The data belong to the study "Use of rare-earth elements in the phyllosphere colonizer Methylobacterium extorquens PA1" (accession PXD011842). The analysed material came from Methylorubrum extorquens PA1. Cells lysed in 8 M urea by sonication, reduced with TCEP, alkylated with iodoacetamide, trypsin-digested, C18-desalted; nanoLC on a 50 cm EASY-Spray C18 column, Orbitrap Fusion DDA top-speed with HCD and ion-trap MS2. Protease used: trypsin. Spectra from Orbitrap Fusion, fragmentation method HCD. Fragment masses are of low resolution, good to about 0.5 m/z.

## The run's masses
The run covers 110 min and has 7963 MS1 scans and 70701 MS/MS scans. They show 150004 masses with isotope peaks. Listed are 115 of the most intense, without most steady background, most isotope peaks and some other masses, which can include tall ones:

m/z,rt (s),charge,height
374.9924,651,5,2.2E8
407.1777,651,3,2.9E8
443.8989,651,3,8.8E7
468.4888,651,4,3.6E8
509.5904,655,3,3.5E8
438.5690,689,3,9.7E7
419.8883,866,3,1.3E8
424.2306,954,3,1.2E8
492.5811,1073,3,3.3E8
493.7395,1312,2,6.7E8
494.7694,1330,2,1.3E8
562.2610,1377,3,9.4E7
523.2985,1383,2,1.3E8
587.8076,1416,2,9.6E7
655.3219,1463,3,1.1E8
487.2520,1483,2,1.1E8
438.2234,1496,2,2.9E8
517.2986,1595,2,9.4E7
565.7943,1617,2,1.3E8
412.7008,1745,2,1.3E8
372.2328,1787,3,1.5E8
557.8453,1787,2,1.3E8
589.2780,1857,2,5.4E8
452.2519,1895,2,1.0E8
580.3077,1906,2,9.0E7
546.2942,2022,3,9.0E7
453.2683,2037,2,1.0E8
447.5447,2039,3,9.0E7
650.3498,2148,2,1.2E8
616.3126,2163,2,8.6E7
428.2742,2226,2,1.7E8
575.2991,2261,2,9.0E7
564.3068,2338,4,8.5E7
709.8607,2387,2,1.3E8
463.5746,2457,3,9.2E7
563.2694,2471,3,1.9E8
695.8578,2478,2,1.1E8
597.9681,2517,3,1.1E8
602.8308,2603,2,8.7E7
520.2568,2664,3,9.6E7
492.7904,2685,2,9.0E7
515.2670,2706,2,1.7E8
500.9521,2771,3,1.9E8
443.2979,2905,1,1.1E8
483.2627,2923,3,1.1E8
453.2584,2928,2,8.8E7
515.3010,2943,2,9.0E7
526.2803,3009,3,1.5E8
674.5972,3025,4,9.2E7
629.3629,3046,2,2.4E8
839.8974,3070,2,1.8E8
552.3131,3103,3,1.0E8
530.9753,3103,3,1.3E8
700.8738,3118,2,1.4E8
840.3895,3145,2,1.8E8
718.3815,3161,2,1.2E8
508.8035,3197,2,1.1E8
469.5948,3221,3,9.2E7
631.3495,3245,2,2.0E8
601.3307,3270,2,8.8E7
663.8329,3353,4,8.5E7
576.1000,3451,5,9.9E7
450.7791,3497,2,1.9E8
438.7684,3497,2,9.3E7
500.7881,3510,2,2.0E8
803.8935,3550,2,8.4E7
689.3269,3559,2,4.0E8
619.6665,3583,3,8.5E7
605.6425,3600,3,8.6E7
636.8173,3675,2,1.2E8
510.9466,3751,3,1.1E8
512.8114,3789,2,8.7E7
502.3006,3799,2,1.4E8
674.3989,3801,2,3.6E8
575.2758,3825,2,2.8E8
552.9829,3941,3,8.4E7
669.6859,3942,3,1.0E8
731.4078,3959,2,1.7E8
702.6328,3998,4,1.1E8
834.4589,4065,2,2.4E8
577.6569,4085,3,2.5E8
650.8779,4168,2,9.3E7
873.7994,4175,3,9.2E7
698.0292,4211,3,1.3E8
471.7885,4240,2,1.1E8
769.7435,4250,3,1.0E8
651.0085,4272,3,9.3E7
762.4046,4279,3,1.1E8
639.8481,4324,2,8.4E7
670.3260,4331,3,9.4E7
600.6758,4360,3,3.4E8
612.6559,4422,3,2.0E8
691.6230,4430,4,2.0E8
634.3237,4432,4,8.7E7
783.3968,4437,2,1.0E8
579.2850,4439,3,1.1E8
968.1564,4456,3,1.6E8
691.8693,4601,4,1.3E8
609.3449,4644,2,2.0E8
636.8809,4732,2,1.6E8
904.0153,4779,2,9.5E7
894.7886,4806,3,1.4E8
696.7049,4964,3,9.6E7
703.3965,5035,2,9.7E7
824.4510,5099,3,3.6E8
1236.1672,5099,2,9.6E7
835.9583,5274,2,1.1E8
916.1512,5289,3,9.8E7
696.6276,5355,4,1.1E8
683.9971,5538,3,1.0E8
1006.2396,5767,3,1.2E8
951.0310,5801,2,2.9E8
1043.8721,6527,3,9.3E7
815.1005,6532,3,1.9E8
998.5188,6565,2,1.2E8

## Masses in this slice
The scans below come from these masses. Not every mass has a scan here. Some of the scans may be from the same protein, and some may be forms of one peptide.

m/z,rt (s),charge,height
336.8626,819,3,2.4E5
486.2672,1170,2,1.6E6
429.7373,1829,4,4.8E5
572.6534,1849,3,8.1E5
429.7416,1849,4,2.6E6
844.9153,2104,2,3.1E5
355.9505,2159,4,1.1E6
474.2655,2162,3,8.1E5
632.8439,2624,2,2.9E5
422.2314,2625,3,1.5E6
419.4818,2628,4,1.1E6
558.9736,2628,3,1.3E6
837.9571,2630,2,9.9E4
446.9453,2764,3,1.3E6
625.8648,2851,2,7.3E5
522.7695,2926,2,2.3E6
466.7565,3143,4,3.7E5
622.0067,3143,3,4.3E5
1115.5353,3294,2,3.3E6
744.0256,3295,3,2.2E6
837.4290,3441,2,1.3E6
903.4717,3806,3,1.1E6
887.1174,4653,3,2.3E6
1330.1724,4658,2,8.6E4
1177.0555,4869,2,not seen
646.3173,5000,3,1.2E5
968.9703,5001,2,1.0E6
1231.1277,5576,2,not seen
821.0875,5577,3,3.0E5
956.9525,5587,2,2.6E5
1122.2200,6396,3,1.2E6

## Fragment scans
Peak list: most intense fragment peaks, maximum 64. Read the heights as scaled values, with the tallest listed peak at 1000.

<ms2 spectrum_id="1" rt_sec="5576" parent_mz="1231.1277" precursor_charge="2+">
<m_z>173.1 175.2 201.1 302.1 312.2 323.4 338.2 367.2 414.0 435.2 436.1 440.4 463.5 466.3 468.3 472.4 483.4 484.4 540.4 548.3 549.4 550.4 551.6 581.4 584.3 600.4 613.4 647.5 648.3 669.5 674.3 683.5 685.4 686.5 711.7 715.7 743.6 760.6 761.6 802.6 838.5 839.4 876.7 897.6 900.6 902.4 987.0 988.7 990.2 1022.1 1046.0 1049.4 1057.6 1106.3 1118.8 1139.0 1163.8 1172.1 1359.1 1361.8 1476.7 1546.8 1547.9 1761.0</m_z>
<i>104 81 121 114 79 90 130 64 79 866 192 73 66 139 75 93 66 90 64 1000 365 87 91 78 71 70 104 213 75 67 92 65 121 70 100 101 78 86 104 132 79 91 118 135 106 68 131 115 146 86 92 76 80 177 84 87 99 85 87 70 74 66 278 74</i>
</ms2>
Leading candidate: TVAETQATLADGADEIDLVLPYR, 0.99
Ions assigned:
y4	548.3
y3	435.2
y4 13C	549.4
y5	647.5
y3 13C	436.1
b9-H2O	897.6
b8	802.6
y2	338.2
b2	201.1
y8	988.7
a2	173.1
b6-NH3	613.4
b5-H2O	484.4
y6	760.6
y19-H2O++	1022.1
y1	175.2
y6-NH3	743.6
y5 13C	648.3
y16	1761.0
y14	1546.8
b7-H2O	683.5

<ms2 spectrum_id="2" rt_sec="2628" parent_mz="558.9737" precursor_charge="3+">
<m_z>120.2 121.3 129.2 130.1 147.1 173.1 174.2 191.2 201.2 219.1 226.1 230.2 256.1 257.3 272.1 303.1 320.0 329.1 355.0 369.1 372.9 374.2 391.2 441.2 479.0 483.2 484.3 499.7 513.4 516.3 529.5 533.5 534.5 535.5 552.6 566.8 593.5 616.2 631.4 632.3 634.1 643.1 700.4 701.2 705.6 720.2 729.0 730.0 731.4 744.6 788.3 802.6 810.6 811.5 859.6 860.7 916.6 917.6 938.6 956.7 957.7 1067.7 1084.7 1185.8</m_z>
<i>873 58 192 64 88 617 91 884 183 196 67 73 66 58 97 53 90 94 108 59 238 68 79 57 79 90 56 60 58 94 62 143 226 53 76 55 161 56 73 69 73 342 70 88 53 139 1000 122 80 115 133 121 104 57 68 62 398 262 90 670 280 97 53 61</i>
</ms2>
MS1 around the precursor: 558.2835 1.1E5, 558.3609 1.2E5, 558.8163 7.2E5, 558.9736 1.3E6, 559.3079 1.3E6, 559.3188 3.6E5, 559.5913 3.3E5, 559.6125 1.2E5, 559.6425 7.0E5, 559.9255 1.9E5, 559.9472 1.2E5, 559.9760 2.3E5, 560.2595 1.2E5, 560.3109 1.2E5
Leading candidate: AFGDVTQPDLDKLKK, 0.99
Ions assigned:
y13++	729.0
a2	191.2
imm. F	120.2
y8	956.7
y11++	643.1
y8 13C	957.7
y6++	372.9
b2	219.1
y1-H2O	129.2
b2-H2O	201.2
y10++	593.5
y13-H2O++	720.2
y14++	802.6
y6	744.6
y9-NH3	1067.7
y4	516.3
y8-H2O	938.6
y1	147.1
y8++	479.0
b4	391.2
y11-H2O++	634.1
y5	631.4
y12++	700.4
y7	859.6
y10	1185.8
y9	1084.7

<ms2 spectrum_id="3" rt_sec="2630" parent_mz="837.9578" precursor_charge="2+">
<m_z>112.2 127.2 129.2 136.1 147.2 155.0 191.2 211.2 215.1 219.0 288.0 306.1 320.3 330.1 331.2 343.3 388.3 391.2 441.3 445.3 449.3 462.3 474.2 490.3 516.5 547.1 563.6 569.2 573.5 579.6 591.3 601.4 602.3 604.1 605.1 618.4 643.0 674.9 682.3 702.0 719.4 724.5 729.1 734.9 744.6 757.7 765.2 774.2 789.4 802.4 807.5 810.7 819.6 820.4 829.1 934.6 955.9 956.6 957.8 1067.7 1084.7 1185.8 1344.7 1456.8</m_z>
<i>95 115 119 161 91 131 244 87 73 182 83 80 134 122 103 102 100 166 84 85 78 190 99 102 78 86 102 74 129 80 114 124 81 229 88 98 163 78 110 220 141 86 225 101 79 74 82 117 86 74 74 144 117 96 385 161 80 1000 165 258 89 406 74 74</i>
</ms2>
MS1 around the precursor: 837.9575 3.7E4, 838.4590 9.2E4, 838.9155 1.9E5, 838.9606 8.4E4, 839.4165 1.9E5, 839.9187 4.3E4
The same neutral mass as scan 2, in a different charge state and at about the same time. Shared peaks include scan 2's y4, y6, y8, y9, y10, y11++, y13++ and y14++.
Leading candidate: AFGDVTQPDLDKLKK, 0.99
Ions assigned:
y8	956.6
y10	1185.8
prec-H2O++	829.1
a2	191.2
y13++	729.1
a5	462.3
b2	219.0
b4	391.2
y8 13C	957.8
y11++	643.0
b7	719.4
b6	591.3
b5	490.3
y3	388.3
y1	147.2
y9	1084.7
b14++	765.2
y6	744.6
y4	516.5
y13	1456.8
y14++	802.4

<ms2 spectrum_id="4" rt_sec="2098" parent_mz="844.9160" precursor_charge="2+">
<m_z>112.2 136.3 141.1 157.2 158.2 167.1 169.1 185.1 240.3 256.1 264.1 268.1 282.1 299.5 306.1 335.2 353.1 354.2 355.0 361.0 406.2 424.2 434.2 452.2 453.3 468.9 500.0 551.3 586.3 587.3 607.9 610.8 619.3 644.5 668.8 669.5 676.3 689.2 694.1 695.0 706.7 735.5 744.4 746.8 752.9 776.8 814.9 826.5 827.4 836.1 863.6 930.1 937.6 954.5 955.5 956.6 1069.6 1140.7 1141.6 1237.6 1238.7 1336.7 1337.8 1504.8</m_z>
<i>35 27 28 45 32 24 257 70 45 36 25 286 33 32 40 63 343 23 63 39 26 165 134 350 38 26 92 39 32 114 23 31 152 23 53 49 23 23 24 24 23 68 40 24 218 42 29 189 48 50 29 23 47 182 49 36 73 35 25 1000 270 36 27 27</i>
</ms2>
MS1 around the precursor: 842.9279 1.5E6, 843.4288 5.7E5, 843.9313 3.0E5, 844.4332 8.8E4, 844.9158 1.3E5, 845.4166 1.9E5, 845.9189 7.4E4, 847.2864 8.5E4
Leading candidate: PSPAVPADQPAAPEGER, 0.99
Ions assigned:
y12	1237.6
b5	452.2
b4	353.1
y12 13C	1238.7
y15++	752.9
y8	826.5
y9	954.5
a5	424.2
y12++	619.3
b5-H2O	434.2
y5	587.3
y10	1069.6
b2	185.1
b8	735.5
b4-H2O	335.2
y13++	668.8
prec-H2O++	836.1
y9 13C	955.5
y8 13C	827.4
b5 13C	453.3
y13	1336.7
b3	282.1
b9	863.6
y15	1504.8
y13 13C	1337.8
b3-H2O	264.1
b2-H2O	167.1
b4 13C	354.2

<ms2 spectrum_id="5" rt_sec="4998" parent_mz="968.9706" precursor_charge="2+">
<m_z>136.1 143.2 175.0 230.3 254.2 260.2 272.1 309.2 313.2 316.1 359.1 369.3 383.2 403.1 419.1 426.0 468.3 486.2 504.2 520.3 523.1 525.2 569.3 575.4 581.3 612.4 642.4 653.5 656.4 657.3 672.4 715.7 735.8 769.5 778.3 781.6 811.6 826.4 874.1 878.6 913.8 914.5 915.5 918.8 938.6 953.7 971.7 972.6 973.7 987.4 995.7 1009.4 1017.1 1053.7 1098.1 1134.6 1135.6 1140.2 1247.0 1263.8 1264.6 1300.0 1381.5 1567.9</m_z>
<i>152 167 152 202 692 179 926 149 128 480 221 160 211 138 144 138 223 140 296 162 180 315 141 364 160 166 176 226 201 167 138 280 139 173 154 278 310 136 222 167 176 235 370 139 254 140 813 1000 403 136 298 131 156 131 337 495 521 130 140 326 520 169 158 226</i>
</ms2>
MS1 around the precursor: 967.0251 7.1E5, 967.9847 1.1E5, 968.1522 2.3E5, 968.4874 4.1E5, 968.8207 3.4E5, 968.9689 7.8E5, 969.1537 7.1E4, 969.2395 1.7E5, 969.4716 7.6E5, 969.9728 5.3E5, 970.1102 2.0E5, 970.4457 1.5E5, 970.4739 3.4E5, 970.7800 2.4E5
Leading candidate: GLTVDGMEYGPIEATLDR, 0.99
Ions assigned:
b3	272.1
y9	971.7
b3-H2O	254.2
y10	1134.6
y5	575.4
y11	1263.8
b6-H2O	525.2
y4	504.2
y8	914.5
b5-H2O	468.3
b7-H2O	656.4
a2	143.2
y1	175.0
imm. Y	136.1
b5	486.2
y3	403.1

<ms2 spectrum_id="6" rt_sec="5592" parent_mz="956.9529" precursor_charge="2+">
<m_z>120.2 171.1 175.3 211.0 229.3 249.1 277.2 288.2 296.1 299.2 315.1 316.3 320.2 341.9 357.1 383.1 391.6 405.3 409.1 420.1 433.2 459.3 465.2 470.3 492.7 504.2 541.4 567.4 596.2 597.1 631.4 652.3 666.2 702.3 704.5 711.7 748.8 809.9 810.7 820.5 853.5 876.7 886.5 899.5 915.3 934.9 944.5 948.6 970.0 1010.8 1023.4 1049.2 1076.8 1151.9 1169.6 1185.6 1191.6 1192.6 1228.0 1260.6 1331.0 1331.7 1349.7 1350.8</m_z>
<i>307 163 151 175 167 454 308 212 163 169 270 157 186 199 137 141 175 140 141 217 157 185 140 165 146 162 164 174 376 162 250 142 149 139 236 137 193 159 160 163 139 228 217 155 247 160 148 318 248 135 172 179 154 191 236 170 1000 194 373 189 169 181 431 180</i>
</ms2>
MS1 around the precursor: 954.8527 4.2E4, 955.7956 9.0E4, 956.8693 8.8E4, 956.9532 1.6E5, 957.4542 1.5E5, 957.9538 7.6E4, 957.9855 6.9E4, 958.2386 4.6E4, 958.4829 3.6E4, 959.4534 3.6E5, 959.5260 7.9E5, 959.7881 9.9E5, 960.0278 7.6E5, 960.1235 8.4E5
Leading candidate: YLMGVGTPDDLMQSVMR, 0.99
Ions assigned:
y10	1191.6
a2	249.1
y12	1349.7
y10++	596.2
b2	277.2
b7-H2O	704.5
y2-H2O	288.2
y10 13C	1192.6
y12-H2O	1331.7
y12 13C	1350.8
y1	175.3
y3	405.3
b4	465.2

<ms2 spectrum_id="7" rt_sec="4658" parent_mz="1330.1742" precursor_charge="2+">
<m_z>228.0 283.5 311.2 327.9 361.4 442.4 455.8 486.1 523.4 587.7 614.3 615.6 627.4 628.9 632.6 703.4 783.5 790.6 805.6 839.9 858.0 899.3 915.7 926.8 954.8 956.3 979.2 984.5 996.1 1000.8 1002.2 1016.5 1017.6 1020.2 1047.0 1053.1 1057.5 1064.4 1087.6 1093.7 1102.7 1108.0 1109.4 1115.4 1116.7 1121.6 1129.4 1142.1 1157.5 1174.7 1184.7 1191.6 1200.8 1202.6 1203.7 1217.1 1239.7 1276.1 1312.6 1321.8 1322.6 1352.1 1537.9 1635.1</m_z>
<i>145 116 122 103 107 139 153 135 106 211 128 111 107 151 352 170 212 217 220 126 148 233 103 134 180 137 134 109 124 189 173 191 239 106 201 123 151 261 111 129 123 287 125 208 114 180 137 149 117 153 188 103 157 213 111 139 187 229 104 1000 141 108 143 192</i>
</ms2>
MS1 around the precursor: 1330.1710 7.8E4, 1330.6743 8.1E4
Leading candidate: NLAEQAGVDFESPVRETIAPFGSPK, 0.90
Ions assigned:
y6	632.6
y11	1202.6
b8	783.5
y11-H2O	1184.7
y7	703.4
b11	1174.7
b2	228.0
b11-NH3	1157.5
y21++	1116.7
y11 13C	1203.7
b6	627.4

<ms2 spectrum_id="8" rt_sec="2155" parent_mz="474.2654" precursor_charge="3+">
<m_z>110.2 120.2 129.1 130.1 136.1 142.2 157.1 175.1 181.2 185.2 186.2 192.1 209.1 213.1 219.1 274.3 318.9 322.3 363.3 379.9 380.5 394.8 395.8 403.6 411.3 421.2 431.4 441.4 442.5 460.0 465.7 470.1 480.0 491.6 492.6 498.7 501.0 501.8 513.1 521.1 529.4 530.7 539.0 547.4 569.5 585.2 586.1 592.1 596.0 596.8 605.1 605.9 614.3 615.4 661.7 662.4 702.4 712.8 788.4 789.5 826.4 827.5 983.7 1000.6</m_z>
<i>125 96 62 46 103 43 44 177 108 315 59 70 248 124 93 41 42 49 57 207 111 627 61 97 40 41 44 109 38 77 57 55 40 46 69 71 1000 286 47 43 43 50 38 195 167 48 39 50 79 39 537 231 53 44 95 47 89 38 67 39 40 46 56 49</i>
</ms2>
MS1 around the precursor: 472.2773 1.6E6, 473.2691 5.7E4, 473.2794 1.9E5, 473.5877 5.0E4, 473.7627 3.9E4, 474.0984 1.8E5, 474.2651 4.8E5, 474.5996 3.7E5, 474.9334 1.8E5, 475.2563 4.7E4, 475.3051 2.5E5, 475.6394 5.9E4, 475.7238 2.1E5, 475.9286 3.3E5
Leading candidate: VIAHPDTGWLRR, 0.99
Ions assigned:
y8++	501.0
y6++	394.8
y10++	605.1
a2	185.2
y9+++	379.9
y1	175.1
y9++	569.5
imm. H	110.2
b2	213.1
y11+++	441.4
y10+++	403.6
y11++	661.7
y6	788.4
y8	1000.6
b4	421.2
y6 13C	789.5

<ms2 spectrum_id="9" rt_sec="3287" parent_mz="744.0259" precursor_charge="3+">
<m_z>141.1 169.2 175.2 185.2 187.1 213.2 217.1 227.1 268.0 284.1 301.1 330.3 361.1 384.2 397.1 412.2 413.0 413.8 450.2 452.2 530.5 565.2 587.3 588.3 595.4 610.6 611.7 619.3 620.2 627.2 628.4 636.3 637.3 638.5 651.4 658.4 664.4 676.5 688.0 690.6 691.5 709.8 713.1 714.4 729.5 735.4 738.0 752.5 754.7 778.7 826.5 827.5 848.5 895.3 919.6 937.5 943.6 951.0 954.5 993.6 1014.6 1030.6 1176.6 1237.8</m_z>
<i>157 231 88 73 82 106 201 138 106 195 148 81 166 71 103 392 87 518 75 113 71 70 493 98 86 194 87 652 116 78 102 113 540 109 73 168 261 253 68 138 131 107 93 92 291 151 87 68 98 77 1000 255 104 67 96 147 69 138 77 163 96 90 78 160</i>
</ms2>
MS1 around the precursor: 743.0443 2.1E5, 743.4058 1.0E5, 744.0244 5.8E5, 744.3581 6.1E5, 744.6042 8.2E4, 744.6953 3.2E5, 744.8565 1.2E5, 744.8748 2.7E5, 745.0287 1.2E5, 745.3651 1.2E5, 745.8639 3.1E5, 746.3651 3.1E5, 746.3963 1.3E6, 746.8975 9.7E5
Compared with scan 4, the neutral mass is about 541.24 Da heavier. Shared peaks include that scan's y5, y8, y9, y12 and y12++. Shifted by that mass: scan 4's b5 to 993.6 (b10 here).
Leading candidate: TDIPDPSPAVPADQPAAPEGER, 0.99
Ions assigned:
y8	826.5
y12++	619.3
y8++	413.8
y5	587.3
b8++	412.2
y7	729.5
y8 13C	827.5
b2	217.1
y6	658.4
b10	993.6
y12	1237.8
y9-NH3	937.5
y19++	951.0
y5 13C	588.3
y1	175.2
b3	330.3
y9	954.5

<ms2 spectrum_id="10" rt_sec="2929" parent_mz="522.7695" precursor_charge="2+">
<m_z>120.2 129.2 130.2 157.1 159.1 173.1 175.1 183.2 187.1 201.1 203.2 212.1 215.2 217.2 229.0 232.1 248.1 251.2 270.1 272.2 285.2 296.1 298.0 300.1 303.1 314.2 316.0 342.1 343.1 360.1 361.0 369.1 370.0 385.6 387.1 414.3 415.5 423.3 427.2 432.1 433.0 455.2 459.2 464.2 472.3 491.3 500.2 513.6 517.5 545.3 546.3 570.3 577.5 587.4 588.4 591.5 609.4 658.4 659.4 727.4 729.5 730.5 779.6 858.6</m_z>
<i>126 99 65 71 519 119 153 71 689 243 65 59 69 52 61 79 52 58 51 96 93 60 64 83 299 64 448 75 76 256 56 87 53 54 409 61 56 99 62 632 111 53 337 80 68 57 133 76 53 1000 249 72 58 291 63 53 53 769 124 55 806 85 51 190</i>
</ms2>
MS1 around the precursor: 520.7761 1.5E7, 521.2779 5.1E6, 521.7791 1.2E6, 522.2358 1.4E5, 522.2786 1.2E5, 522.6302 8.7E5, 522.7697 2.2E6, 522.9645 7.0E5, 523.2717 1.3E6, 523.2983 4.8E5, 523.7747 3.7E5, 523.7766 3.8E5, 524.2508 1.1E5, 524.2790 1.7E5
Leading candidate: DAEALIEAGR, 0.99
Ions assigned:
y5	545.3
y7	729.5
y6	658.4
b2	187.1
y4	432.1
a2	159.1
b3	316.0
b4	387.1
y3	303.1
y5 13C	546.3
y8	858.6
y1	175.1
b5	500.2
y6 13C	659.4
y4 13C	433.0
y3-H2O	285.2
b4-H2O	369.1
y7 13C	730.5
y2	232.1
y1-H2O	157.1
y2-NH3	215.2
a5	472.3
b3-H2O	298.0
y4-H2O	414.3

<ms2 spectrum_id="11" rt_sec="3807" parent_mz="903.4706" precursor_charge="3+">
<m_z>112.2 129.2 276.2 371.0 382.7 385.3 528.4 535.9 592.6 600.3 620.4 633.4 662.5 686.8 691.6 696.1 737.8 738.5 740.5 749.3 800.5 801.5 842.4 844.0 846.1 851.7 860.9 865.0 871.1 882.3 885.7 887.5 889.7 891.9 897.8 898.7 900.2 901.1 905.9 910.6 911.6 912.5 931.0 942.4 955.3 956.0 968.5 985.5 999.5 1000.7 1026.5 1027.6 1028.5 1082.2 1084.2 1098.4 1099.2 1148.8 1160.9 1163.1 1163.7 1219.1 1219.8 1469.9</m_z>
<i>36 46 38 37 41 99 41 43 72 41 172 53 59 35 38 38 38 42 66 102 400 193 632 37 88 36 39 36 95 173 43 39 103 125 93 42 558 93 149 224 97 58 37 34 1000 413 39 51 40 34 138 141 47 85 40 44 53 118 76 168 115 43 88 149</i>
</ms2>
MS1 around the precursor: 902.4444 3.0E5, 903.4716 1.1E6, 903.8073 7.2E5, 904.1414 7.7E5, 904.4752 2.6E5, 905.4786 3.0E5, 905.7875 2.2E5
Leading candidate: GVVTTARDPEGRPTVFDGLPEELPR, 0.90
Ions assigned:
y17++	955.3
y15++ or b16++	842.4
b17++	900.2
b8	800.5
y8	910.6
b8 13C	801.5
b12++	620.4
b22++	1163.1
y13	1469.9
b10	1026.5
y3	385.3
y8 13C	911.6
y6	740.5
a2	129.2
b21++	1098.4
y6++	371.0
y23+++	851.7
y12++	686.8

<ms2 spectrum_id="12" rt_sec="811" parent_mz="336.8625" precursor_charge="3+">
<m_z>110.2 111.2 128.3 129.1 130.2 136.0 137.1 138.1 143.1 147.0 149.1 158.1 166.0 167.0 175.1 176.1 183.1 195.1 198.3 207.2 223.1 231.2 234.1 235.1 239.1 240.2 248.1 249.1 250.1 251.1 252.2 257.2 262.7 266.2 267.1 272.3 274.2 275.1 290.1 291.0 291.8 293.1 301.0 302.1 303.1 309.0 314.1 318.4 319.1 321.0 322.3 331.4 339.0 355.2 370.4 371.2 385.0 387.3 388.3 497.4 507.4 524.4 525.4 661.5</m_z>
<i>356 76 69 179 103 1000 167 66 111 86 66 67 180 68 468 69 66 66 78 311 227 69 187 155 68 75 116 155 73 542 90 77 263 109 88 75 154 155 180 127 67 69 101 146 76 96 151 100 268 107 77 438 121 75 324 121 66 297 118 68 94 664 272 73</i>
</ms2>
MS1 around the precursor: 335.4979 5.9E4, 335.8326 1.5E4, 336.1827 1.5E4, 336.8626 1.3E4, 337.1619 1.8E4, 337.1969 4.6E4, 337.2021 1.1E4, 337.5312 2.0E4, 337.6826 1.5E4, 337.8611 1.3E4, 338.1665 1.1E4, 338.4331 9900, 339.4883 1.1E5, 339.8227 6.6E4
Leading candidate: AYLHHLVR, 0.99
Ions assigned:
imm. Y	136.0
y4	524.4
y1	175.1
y5++	331.4
imm. H	110.2
a2	207.2
y3	387.3
y4 13C	525.4
y4++	262.7
b4-H2O++	234.1
y2	274.2
y4-NH3	507.4
y2-NH3	257.2
y5	661.5
y1-NH3	158.1

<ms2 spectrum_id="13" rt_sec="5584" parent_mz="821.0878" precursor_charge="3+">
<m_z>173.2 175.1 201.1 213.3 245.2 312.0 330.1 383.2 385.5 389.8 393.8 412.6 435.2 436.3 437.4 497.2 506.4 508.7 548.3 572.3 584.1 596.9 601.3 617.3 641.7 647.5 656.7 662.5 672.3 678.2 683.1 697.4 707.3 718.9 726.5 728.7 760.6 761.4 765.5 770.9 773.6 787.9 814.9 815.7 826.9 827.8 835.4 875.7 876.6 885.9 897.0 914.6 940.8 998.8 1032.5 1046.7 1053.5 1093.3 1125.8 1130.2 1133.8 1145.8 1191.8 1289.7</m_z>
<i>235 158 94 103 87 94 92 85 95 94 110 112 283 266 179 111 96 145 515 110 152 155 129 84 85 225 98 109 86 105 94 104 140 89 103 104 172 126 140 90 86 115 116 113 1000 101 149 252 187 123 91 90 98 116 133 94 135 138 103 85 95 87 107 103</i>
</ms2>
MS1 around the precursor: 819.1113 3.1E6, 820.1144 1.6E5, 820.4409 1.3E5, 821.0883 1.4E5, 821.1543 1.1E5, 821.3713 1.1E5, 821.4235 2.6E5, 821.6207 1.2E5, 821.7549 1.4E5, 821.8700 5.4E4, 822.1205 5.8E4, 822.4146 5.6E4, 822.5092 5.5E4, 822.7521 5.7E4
Same neutral mass as scan 1, at another charge and at about the same time. Shared peaks include that scan's b2, y1, y3, y4, y5 and y6.
Leading candidate: TVAETQATLADGADEIDLVLPYR, 0.90
Ions assigned:
y4	548.3
y3	435.2
y7	875.7
a2	173.2
y5	647.5
y6	760.6
y1	175.1
b2	201.1
b4-H2O	383.2

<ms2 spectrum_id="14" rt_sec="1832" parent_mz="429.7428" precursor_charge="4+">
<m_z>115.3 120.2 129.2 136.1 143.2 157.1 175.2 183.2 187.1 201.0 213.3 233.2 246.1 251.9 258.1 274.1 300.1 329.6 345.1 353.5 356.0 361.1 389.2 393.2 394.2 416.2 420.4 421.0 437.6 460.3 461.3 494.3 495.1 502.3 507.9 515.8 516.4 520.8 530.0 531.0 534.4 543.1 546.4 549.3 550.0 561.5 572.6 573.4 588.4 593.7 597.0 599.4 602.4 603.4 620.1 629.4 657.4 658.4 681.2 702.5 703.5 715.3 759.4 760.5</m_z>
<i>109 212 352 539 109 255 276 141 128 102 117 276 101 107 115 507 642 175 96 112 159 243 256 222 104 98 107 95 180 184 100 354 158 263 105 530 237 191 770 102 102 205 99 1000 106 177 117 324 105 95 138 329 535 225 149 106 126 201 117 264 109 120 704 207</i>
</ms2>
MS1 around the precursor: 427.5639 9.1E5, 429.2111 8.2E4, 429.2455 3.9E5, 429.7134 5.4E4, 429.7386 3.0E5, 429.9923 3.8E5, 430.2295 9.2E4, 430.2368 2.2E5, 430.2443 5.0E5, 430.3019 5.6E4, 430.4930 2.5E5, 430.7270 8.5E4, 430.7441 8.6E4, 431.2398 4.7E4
Leading candidate: AGARPAPRPPSPTVWR, 0.99
Ions assigned:
y15+++	549.3
b11++	530.0
b2	129.2
y1	175.2
b8++	389.2
y5	658.4
y3	460.3
y4	561.5
y10++	597.0
y12++	681.2

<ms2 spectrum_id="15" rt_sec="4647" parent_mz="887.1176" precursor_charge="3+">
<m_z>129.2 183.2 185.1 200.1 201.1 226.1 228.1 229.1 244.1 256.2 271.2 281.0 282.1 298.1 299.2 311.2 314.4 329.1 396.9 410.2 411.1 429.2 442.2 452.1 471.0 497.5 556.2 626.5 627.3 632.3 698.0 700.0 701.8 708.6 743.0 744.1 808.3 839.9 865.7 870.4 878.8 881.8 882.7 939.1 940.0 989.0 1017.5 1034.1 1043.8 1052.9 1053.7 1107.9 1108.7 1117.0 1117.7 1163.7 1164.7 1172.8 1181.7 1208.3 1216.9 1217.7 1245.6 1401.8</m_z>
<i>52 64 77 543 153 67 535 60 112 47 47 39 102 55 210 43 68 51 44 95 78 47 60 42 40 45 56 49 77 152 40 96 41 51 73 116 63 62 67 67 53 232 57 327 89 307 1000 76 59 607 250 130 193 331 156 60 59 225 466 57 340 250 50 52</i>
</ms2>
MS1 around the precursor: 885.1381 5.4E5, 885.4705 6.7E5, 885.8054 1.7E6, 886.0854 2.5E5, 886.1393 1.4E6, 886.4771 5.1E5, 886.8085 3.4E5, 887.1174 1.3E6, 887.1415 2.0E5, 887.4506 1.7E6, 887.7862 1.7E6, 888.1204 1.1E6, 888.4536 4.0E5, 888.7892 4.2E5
Same neutral mass as scan 7, at another charge and at about the same time. Shared peaks include that scan's b2, b6, y6 and y21++.
Leading candidate: NLAEQAGVDFESPVRETIAPFGSPK, 0.99
Ions assigned:
y19++	1017.5
y20++	1052.9
a2	200.1
b2	228.1
y23++	1216.9
y21++	1117.0
y17++	939.1
y16++	881.8
b3	299.2
y6	632.3
y21-H2O++ or y21-NH3++	1107.9
y2	244.1
b3-NH3	282.1
y13++	700.0
b4-H2O	410.2
b6	627.3
a9	870.4
y2-H2O	226.1
b5	556.2
y17+++	626.5
a3	271.2
b3-H2O	281.0

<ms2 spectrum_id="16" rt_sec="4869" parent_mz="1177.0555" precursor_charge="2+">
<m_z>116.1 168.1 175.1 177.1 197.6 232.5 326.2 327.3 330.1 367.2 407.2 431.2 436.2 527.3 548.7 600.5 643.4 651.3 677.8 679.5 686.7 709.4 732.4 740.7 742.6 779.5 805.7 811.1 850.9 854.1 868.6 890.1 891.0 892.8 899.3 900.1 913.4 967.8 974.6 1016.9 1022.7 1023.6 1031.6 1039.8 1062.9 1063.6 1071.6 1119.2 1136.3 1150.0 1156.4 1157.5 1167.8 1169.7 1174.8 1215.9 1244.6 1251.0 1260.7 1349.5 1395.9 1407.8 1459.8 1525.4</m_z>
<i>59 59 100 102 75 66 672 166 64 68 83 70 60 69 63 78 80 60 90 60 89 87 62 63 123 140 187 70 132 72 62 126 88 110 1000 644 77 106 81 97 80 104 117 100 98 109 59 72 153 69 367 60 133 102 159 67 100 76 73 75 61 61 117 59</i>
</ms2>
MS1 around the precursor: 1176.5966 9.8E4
Leading candidate: TEPLDPPTDFSFTVSATDGQAR selected as M+1, 0.20 / NGPDRSARIEGGEC(+57.02)GPGSGRPAR, 0.10
Ions assigned (first sequence):
y17++	899.3
prec-H2O++	1167.8
y17-H2O++	890.1
y1	175.1
y4	431.2
b7-H2O	732.4

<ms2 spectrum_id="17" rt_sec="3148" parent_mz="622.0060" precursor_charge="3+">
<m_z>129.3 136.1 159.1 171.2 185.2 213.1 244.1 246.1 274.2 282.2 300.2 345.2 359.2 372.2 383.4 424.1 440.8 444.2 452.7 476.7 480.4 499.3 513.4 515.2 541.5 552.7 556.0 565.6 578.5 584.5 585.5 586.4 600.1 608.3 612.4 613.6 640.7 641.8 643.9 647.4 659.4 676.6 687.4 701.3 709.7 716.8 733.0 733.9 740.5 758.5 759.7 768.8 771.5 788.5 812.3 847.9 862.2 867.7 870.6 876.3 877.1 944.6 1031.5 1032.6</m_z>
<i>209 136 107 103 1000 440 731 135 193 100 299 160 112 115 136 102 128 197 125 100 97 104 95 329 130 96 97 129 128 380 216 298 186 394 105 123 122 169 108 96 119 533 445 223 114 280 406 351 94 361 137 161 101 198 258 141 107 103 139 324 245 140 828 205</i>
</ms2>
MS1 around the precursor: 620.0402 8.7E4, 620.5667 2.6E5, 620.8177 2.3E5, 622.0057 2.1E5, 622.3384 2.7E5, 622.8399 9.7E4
Leading candidate: IGASALHAELVRAEEAAR, 0.99
Ions assigned:
y12++	676.6
y13++	733.0
y11++	608.3
y17+++	584.5
y17++	876.3
y3-NH3	300.2
y15++	812.3
y14++	768.8
y16++	847.9
y2	246.1
y16+++	565.6
b2	171.2
b6	513.4

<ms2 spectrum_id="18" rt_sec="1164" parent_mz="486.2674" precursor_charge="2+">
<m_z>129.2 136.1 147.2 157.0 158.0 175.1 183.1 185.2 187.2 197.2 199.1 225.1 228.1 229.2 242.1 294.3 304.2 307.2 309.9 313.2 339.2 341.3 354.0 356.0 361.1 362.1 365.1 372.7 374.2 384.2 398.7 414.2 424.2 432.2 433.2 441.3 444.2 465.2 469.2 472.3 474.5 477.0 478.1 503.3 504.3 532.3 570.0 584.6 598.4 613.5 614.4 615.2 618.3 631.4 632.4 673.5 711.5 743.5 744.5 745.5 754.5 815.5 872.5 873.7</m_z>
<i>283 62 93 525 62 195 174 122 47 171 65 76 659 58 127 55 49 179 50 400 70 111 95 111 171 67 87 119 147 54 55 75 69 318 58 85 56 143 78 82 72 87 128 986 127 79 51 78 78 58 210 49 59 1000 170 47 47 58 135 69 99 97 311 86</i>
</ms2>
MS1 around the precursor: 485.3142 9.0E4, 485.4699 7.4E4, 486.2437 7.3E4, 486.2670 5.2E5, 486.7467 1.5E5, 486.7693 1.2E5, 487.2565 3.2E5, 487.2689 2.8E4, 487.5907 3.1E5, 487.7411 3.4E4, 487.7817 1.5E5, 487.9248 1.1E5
Leading candidate: VGAIQAAGER, 0.99
Ions assigned:
y6	631.4
y5	503.3
b3	228.1
b2	157.0
a4	313.2
y4	432.2
y9	872.5
a2	129.2
y1	175.1
y3	361.1
y6 13C	632.4
y7	744.5
y5 13C	504.3
y7++	372.7
b4	341.3
y8	815.5
a5	441.3
b5	469.2
y4-H2O	414.2
y7 13C	745.5
y4 13C	433.2
y2	304.2

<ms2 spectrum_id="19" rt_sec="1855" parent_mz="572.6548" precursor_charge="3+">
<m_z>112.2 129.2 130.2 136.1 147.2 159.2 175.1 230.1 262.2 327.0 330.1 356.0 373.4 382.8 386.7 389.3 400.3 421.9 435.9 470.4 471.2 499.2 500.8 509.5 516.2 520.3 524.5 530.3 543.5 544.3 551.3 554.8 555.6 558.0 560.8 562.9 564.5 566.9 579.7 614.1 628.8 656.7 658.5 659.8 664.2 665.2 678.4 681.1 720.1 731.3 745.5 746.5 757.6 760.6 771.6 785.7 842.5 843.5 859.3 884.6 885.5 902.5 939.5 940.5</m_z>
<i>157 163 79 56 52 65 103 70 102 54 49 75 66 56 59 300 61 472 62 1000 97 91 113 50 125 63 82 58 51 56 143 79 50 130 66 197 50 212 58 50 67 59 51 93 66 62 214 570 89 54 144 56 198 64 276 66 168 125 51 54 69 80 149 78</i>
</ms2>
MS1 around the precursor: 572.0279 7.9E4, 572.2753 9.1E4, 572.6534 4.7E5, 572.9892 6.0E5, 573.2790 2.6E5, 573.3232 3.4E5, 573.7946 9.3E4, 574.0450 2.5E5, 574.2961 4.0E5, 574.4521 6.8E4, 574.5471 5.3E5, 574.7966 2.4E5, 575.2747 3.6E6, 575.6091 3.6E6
Same neutral mass as scan 14, in a different charge state and at about the same time. Shared peaks include scan 14's b2, b8++, y1, y5 and y12++.
Leading candidate: AGARPAPRPPSPTVWR, 0.99
Ions assigned:
y8++	470.4
y12++	681.1
y7++ or y11+++	421.9
b8++	389.3
b15++	771.6
b14++	678.4
prec-H2O+++	566.9
y7	842.5
b2	129.2
y8	939.5
y6	745.5
y1	175.1
y8 13C	940.5
y6++	373.4
imm. W	159.2
y6 13C	746.5
y4-NH3	544.3
y5	658.5

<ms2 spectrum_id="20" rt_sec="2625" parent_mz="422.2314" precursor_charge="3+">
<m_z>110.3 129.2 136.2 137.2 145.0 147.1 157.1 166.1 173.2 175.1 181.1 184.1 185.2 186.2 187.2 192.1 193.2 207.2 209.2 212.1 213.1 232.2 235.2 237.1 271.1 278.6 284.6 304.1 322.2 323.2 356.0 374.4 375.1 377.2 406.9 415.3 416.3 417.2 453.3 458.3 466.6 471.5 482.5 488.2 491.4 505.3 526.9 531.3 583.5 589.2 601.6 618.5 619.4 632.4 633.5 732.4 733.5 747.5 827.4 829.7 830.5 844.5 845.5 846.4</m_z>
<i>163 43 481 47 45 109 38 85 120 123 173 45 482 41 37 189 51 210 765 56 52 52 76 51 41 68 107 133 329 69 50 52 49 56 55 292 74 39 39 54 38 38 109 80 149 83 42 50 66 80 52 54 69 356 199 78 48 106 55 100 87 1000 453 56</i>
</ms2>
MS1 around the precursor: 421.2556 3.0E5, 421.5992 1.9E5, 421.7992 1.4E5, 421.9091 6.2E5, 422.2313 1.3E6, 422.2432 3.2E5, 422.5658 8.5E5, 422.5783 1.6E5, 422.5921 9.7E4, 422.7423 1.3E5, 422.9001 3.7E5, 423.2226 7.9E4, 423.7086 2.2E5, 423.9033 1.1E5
Relative to scan 8, the neutral mass is about 156.10 Da lighter. The peaks in common include that scan's y1. Moved by the same mass, divided by the ion's charge: scan 8's y6 to 632.4 (y5 here), y8 to 844.5 (y7 here), y9++ to 491.4 (y8++ here), y10++ to 526.9 (y9++ here), y11++ to 583.5 (y10++ here).
Leading candidate: VIAHPDTGWLR, 0.99
Ions assigned:
y7	844.5
a2	185.2
y7 13C	845.5
y5	632.4
imm. H	110.3
y8++	491.4
y1	175.1
y8-H2O++	482.5
y6	747.5
y10++	583.5
y6++	374.4
y4	531.3
y9++	526.9

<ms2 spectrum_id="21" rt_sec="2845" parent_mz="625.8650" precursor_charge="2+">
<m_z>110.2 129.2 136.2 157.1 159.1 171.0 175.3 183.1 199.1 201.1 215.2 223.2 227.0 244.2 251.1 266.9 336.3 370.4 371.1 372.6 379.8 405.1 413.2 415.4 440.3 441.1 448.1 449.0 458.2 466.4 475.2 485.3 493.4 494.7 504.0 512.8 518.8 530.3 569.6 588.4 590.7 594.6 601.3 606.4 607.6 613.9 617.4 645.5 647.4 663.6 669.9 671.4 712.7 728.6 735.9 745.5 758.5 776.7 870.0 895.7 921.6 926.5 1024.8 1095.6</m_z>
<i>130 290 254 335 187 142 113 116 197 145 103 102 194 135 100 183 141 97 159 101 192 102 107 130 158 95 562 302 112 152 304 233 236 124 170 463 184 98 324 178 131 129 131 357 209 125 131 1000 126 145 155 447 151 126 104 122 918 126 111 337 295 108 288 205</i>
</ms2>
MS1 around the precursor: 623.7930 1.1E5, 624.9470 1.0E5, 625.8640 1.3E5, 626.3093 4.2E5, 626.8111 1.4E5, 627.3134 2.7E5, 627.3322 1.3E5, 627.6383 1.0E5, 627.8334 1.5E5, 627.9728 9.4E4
Leading candidate: ILEHLGLSVNR, 0.99
Ions assigned:
y6	645.5
y7	758.5
y8++	448.1
y9++	512.8
b5	606.4
y8	895.7
y1-H2O	157.1
y10++	569.6
y4	475.2
y9	1024.8
b4	493.4
a2	199.1
y5	588.4
b6	663.6
imm. H	110.2
b7	776.7
y1	175.3
y4-NH3	458.2
y3-H2O	370.4

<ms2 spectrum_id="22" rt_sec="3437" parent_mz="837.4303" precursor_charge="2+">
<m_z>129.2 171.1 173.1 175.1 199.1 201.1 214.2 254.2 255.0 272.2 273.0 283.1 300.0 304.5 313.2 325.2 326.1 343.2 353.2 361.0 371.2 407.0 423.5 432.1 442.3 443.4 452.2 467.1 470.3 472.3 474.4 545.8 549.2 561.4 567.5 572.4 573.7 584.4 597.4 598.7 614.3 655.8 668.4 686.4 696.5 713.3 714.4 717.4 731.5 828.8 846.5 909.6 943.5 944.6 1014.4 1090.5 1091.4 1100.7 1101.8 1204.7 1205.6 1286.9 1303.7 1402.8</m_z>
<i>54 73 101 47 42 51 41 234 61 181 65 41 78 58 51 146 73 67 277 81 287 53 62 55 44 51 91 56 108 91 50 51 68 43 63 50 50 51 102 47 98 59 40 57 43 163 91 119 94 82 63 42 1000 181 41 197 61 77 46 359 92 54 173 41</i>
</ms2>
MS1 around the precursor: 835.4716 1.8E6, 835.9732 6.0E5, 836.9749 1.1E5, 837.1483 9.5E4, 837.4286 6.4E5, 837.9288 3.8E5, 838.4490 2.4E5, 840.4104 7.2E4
Leading candidate: VATVVNFPEGGEAVER, 0.99
Ions assigned:
y9	943.5
y11	1204.7
b4	371.2
b4-H2O	353.2
b3-H2O	254.2
y10	1090.5
y9 13C	944.6
b3	272.2
y12	1303.7
b7-H2O	713.3
y7	717.4
b5	470.3
b7	731.5
y11 13C	1205.6
y9++	472.3
b5-H2O	452.2
prec-H2O++	828.8
b2	171.1
a4	343.2
y8	846.5
y10 13C	1091.4
y10++	545.8
b6	584.4
y4	474.4
y1	175.1
a5	442.3
y13	1402.8
b10	1014.4

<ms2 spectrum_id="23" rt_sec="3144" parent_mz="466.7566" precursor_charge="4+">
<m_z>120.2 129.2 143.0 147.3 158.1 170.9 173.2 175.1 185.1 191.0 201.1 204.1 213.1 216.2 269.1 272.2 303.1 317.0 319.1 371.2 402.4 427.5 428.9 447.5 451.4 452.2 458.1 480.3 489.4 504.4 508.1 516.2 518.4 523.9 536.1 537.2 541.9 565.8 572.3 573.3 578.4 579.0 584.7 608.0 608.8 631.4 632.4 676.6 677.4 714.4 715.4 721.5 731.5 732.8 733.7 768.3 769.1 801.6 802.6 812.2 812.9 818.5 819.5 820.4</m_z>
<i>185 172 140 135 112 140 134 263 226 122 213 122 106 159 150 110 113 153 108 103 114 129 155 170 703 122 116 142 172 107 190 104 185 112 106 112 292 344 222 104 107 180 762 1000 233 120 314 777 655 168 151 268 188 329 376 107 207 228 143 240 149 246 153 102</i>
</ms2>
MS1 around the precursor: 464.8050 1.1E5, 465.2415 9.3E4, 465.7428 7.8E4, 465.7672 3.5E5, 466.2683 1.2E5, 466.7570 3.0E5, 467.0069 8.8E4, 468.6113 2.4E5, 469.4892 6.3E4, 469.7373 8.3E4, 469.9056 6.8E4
Same neutral mass as scan 17, at another charge and at about the same time. Recurring here: that scan's y11++, y12++, y13++, y15++, y16+++ and y17+++.
Leading candidate: IGASALHAELVRAEEAAR, 0.99
Ions assigned:
y11++	608.0
y12++	676.6
y17+++	584.7
y12+++ or y8++	451.4
y16+++	565.8
y13++	732.8
b7-H2O	632.4
b8	721.5
y1	175.1
y15++	812.2
y10++	572.3
y9++	508.1
y3	317.0
a2	143.0
y1-NH3	158.1

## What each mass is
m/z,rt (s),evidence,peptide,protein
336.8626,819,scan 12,AYLHHLVR,tgt
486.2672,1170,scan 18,VGAIQAAGER,Pseudouridine synthase (A0AAX3WC06)
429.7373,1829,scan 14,AGARPAPRPPSPTVWR,Pseudouridine synthase (A0AAX3WC06)
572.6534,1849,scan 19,AGARPAPRPPSPTVWR,Pseudouridine synthase (A0AAX3WC06)
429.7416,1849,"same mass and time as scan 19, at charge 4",AGARPAPRPPSPTVWR,Pseudouridine synthase (A0AAX3WC06)
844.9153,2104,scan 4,PSPAVPADQPAAPEGER,a variant or close relative of Pseudouridine synthase (A0AAX3WC06)
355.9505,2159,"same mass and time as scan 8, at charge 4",VIAHPDTGWLRR,Pseudouridine synthase (A0AAX3WC06)
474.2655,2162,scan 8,VIAHPDTGWLRR,Pseudouridine synthase (A0AAX3WC06)
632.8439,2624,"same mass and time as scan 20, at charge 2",VIAHPDTGWLR,Pseudouridine synthase (A0AAX3WC06)
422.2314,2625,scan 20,VIAHPDTGWLR,Pseudouridine synthase (A0AAX3WC06)
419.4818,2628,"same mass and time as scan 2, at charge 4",AFGDVTQPDLDKLKK,Pseudouridine synthase (A0AAX3WC06)
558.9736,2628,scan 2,AFGDVTQPDLDKLKK,Pseudouridine synthase (A0AAX3WC06)
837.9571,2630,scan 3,AFGDVTQPDLDKLKK,Pseudouridine synthase (A0AAX3WC06)
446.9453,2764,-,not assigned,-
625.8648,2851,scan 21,ILEHLGLSVNR,Pseudouridine synthase (A0AAX3WC06)
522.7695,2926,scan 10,DAEALIEAGR,Pseudouridine synthase (A0AAX3WC06)
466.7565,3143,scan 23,IGASALHAELVRAEEAAR,a variant or close relative of deoC
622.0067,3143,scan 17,IGASALHAELVRAEEAAR,a variant or close relative of deoC
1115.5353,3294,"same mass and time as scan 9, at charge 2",TDIPDPSPAVPADQPAAPEGER,a variant or close relative of Pseudouridine synthase (A0AAX3WC06)
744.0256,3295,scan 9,TDIPDPSPAVPADQPAAPEGER,a variant or close relative of Pseudouridine synthase (A0AAX3WC06)
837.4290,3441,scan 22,VATVVNFPEGGEAVER,deoC
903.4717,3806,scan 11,GVVTTARDPEGRPTVFDGLPEELPR,Pseudouridine synthase (A0AAX3WC06)
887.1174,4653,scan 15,NLAEQAGVDFESPVRETIAPFGSPK,Pseudouridine synthase (A0AAX3WC06)
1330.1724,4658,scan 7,NLAEQAGVDFESPVRETIAPFGSPK,Pseudouridine synthase (A0AAX3WC06)
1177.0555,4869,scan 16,TEPLDPPTDFSFTVSATDGQAR selected as M+1 (only a guess),"tgt, if the peptide is right"
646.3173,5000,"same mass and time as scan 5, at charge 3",GLTVDGMEYGPIEATLDR,Pseudouridine synthase (A0AAX3WC06)
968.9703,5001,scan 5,GLTVDGMEYGPIEATLDR,Pseudouridine synthase (A0AAX3WC06)
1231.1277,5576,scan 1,TVAETQATLADGADEIDLVLPYR,deoC
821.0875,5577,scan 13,TVAETQATLADGADEIDLVLPYR,deoC
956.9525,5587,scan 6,YLMGVGTPDDLMQSVMR,tgt
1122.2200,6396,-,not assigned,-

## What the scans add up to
- Scans 1, 13, 17, 22 and 23: 3 peptides of Deoxyribose-phosphate aldolase (deoC, A0A2N9APY8, Methylorubrum extorquens) or of its close relatives.
- Scans 2, 3, 4, 5, 7, 8, 9, 10, 11, 14, 15, 18, 19, 20 and 21: 12 peptides of Pseudouridine synthase (KEC54_21785, A0AAX3WC06, Methylorubrum extorquens) or of its close relatives.
- Scans 6 and 12: 2 peptides of Queuine tRNA-ribosyltransferase (tgt, A0A1S1P333, Methylorubrum extorquens). These scans cover residues 251-267 and 322-329 of its 383 residues. Scan 16 may belong here too.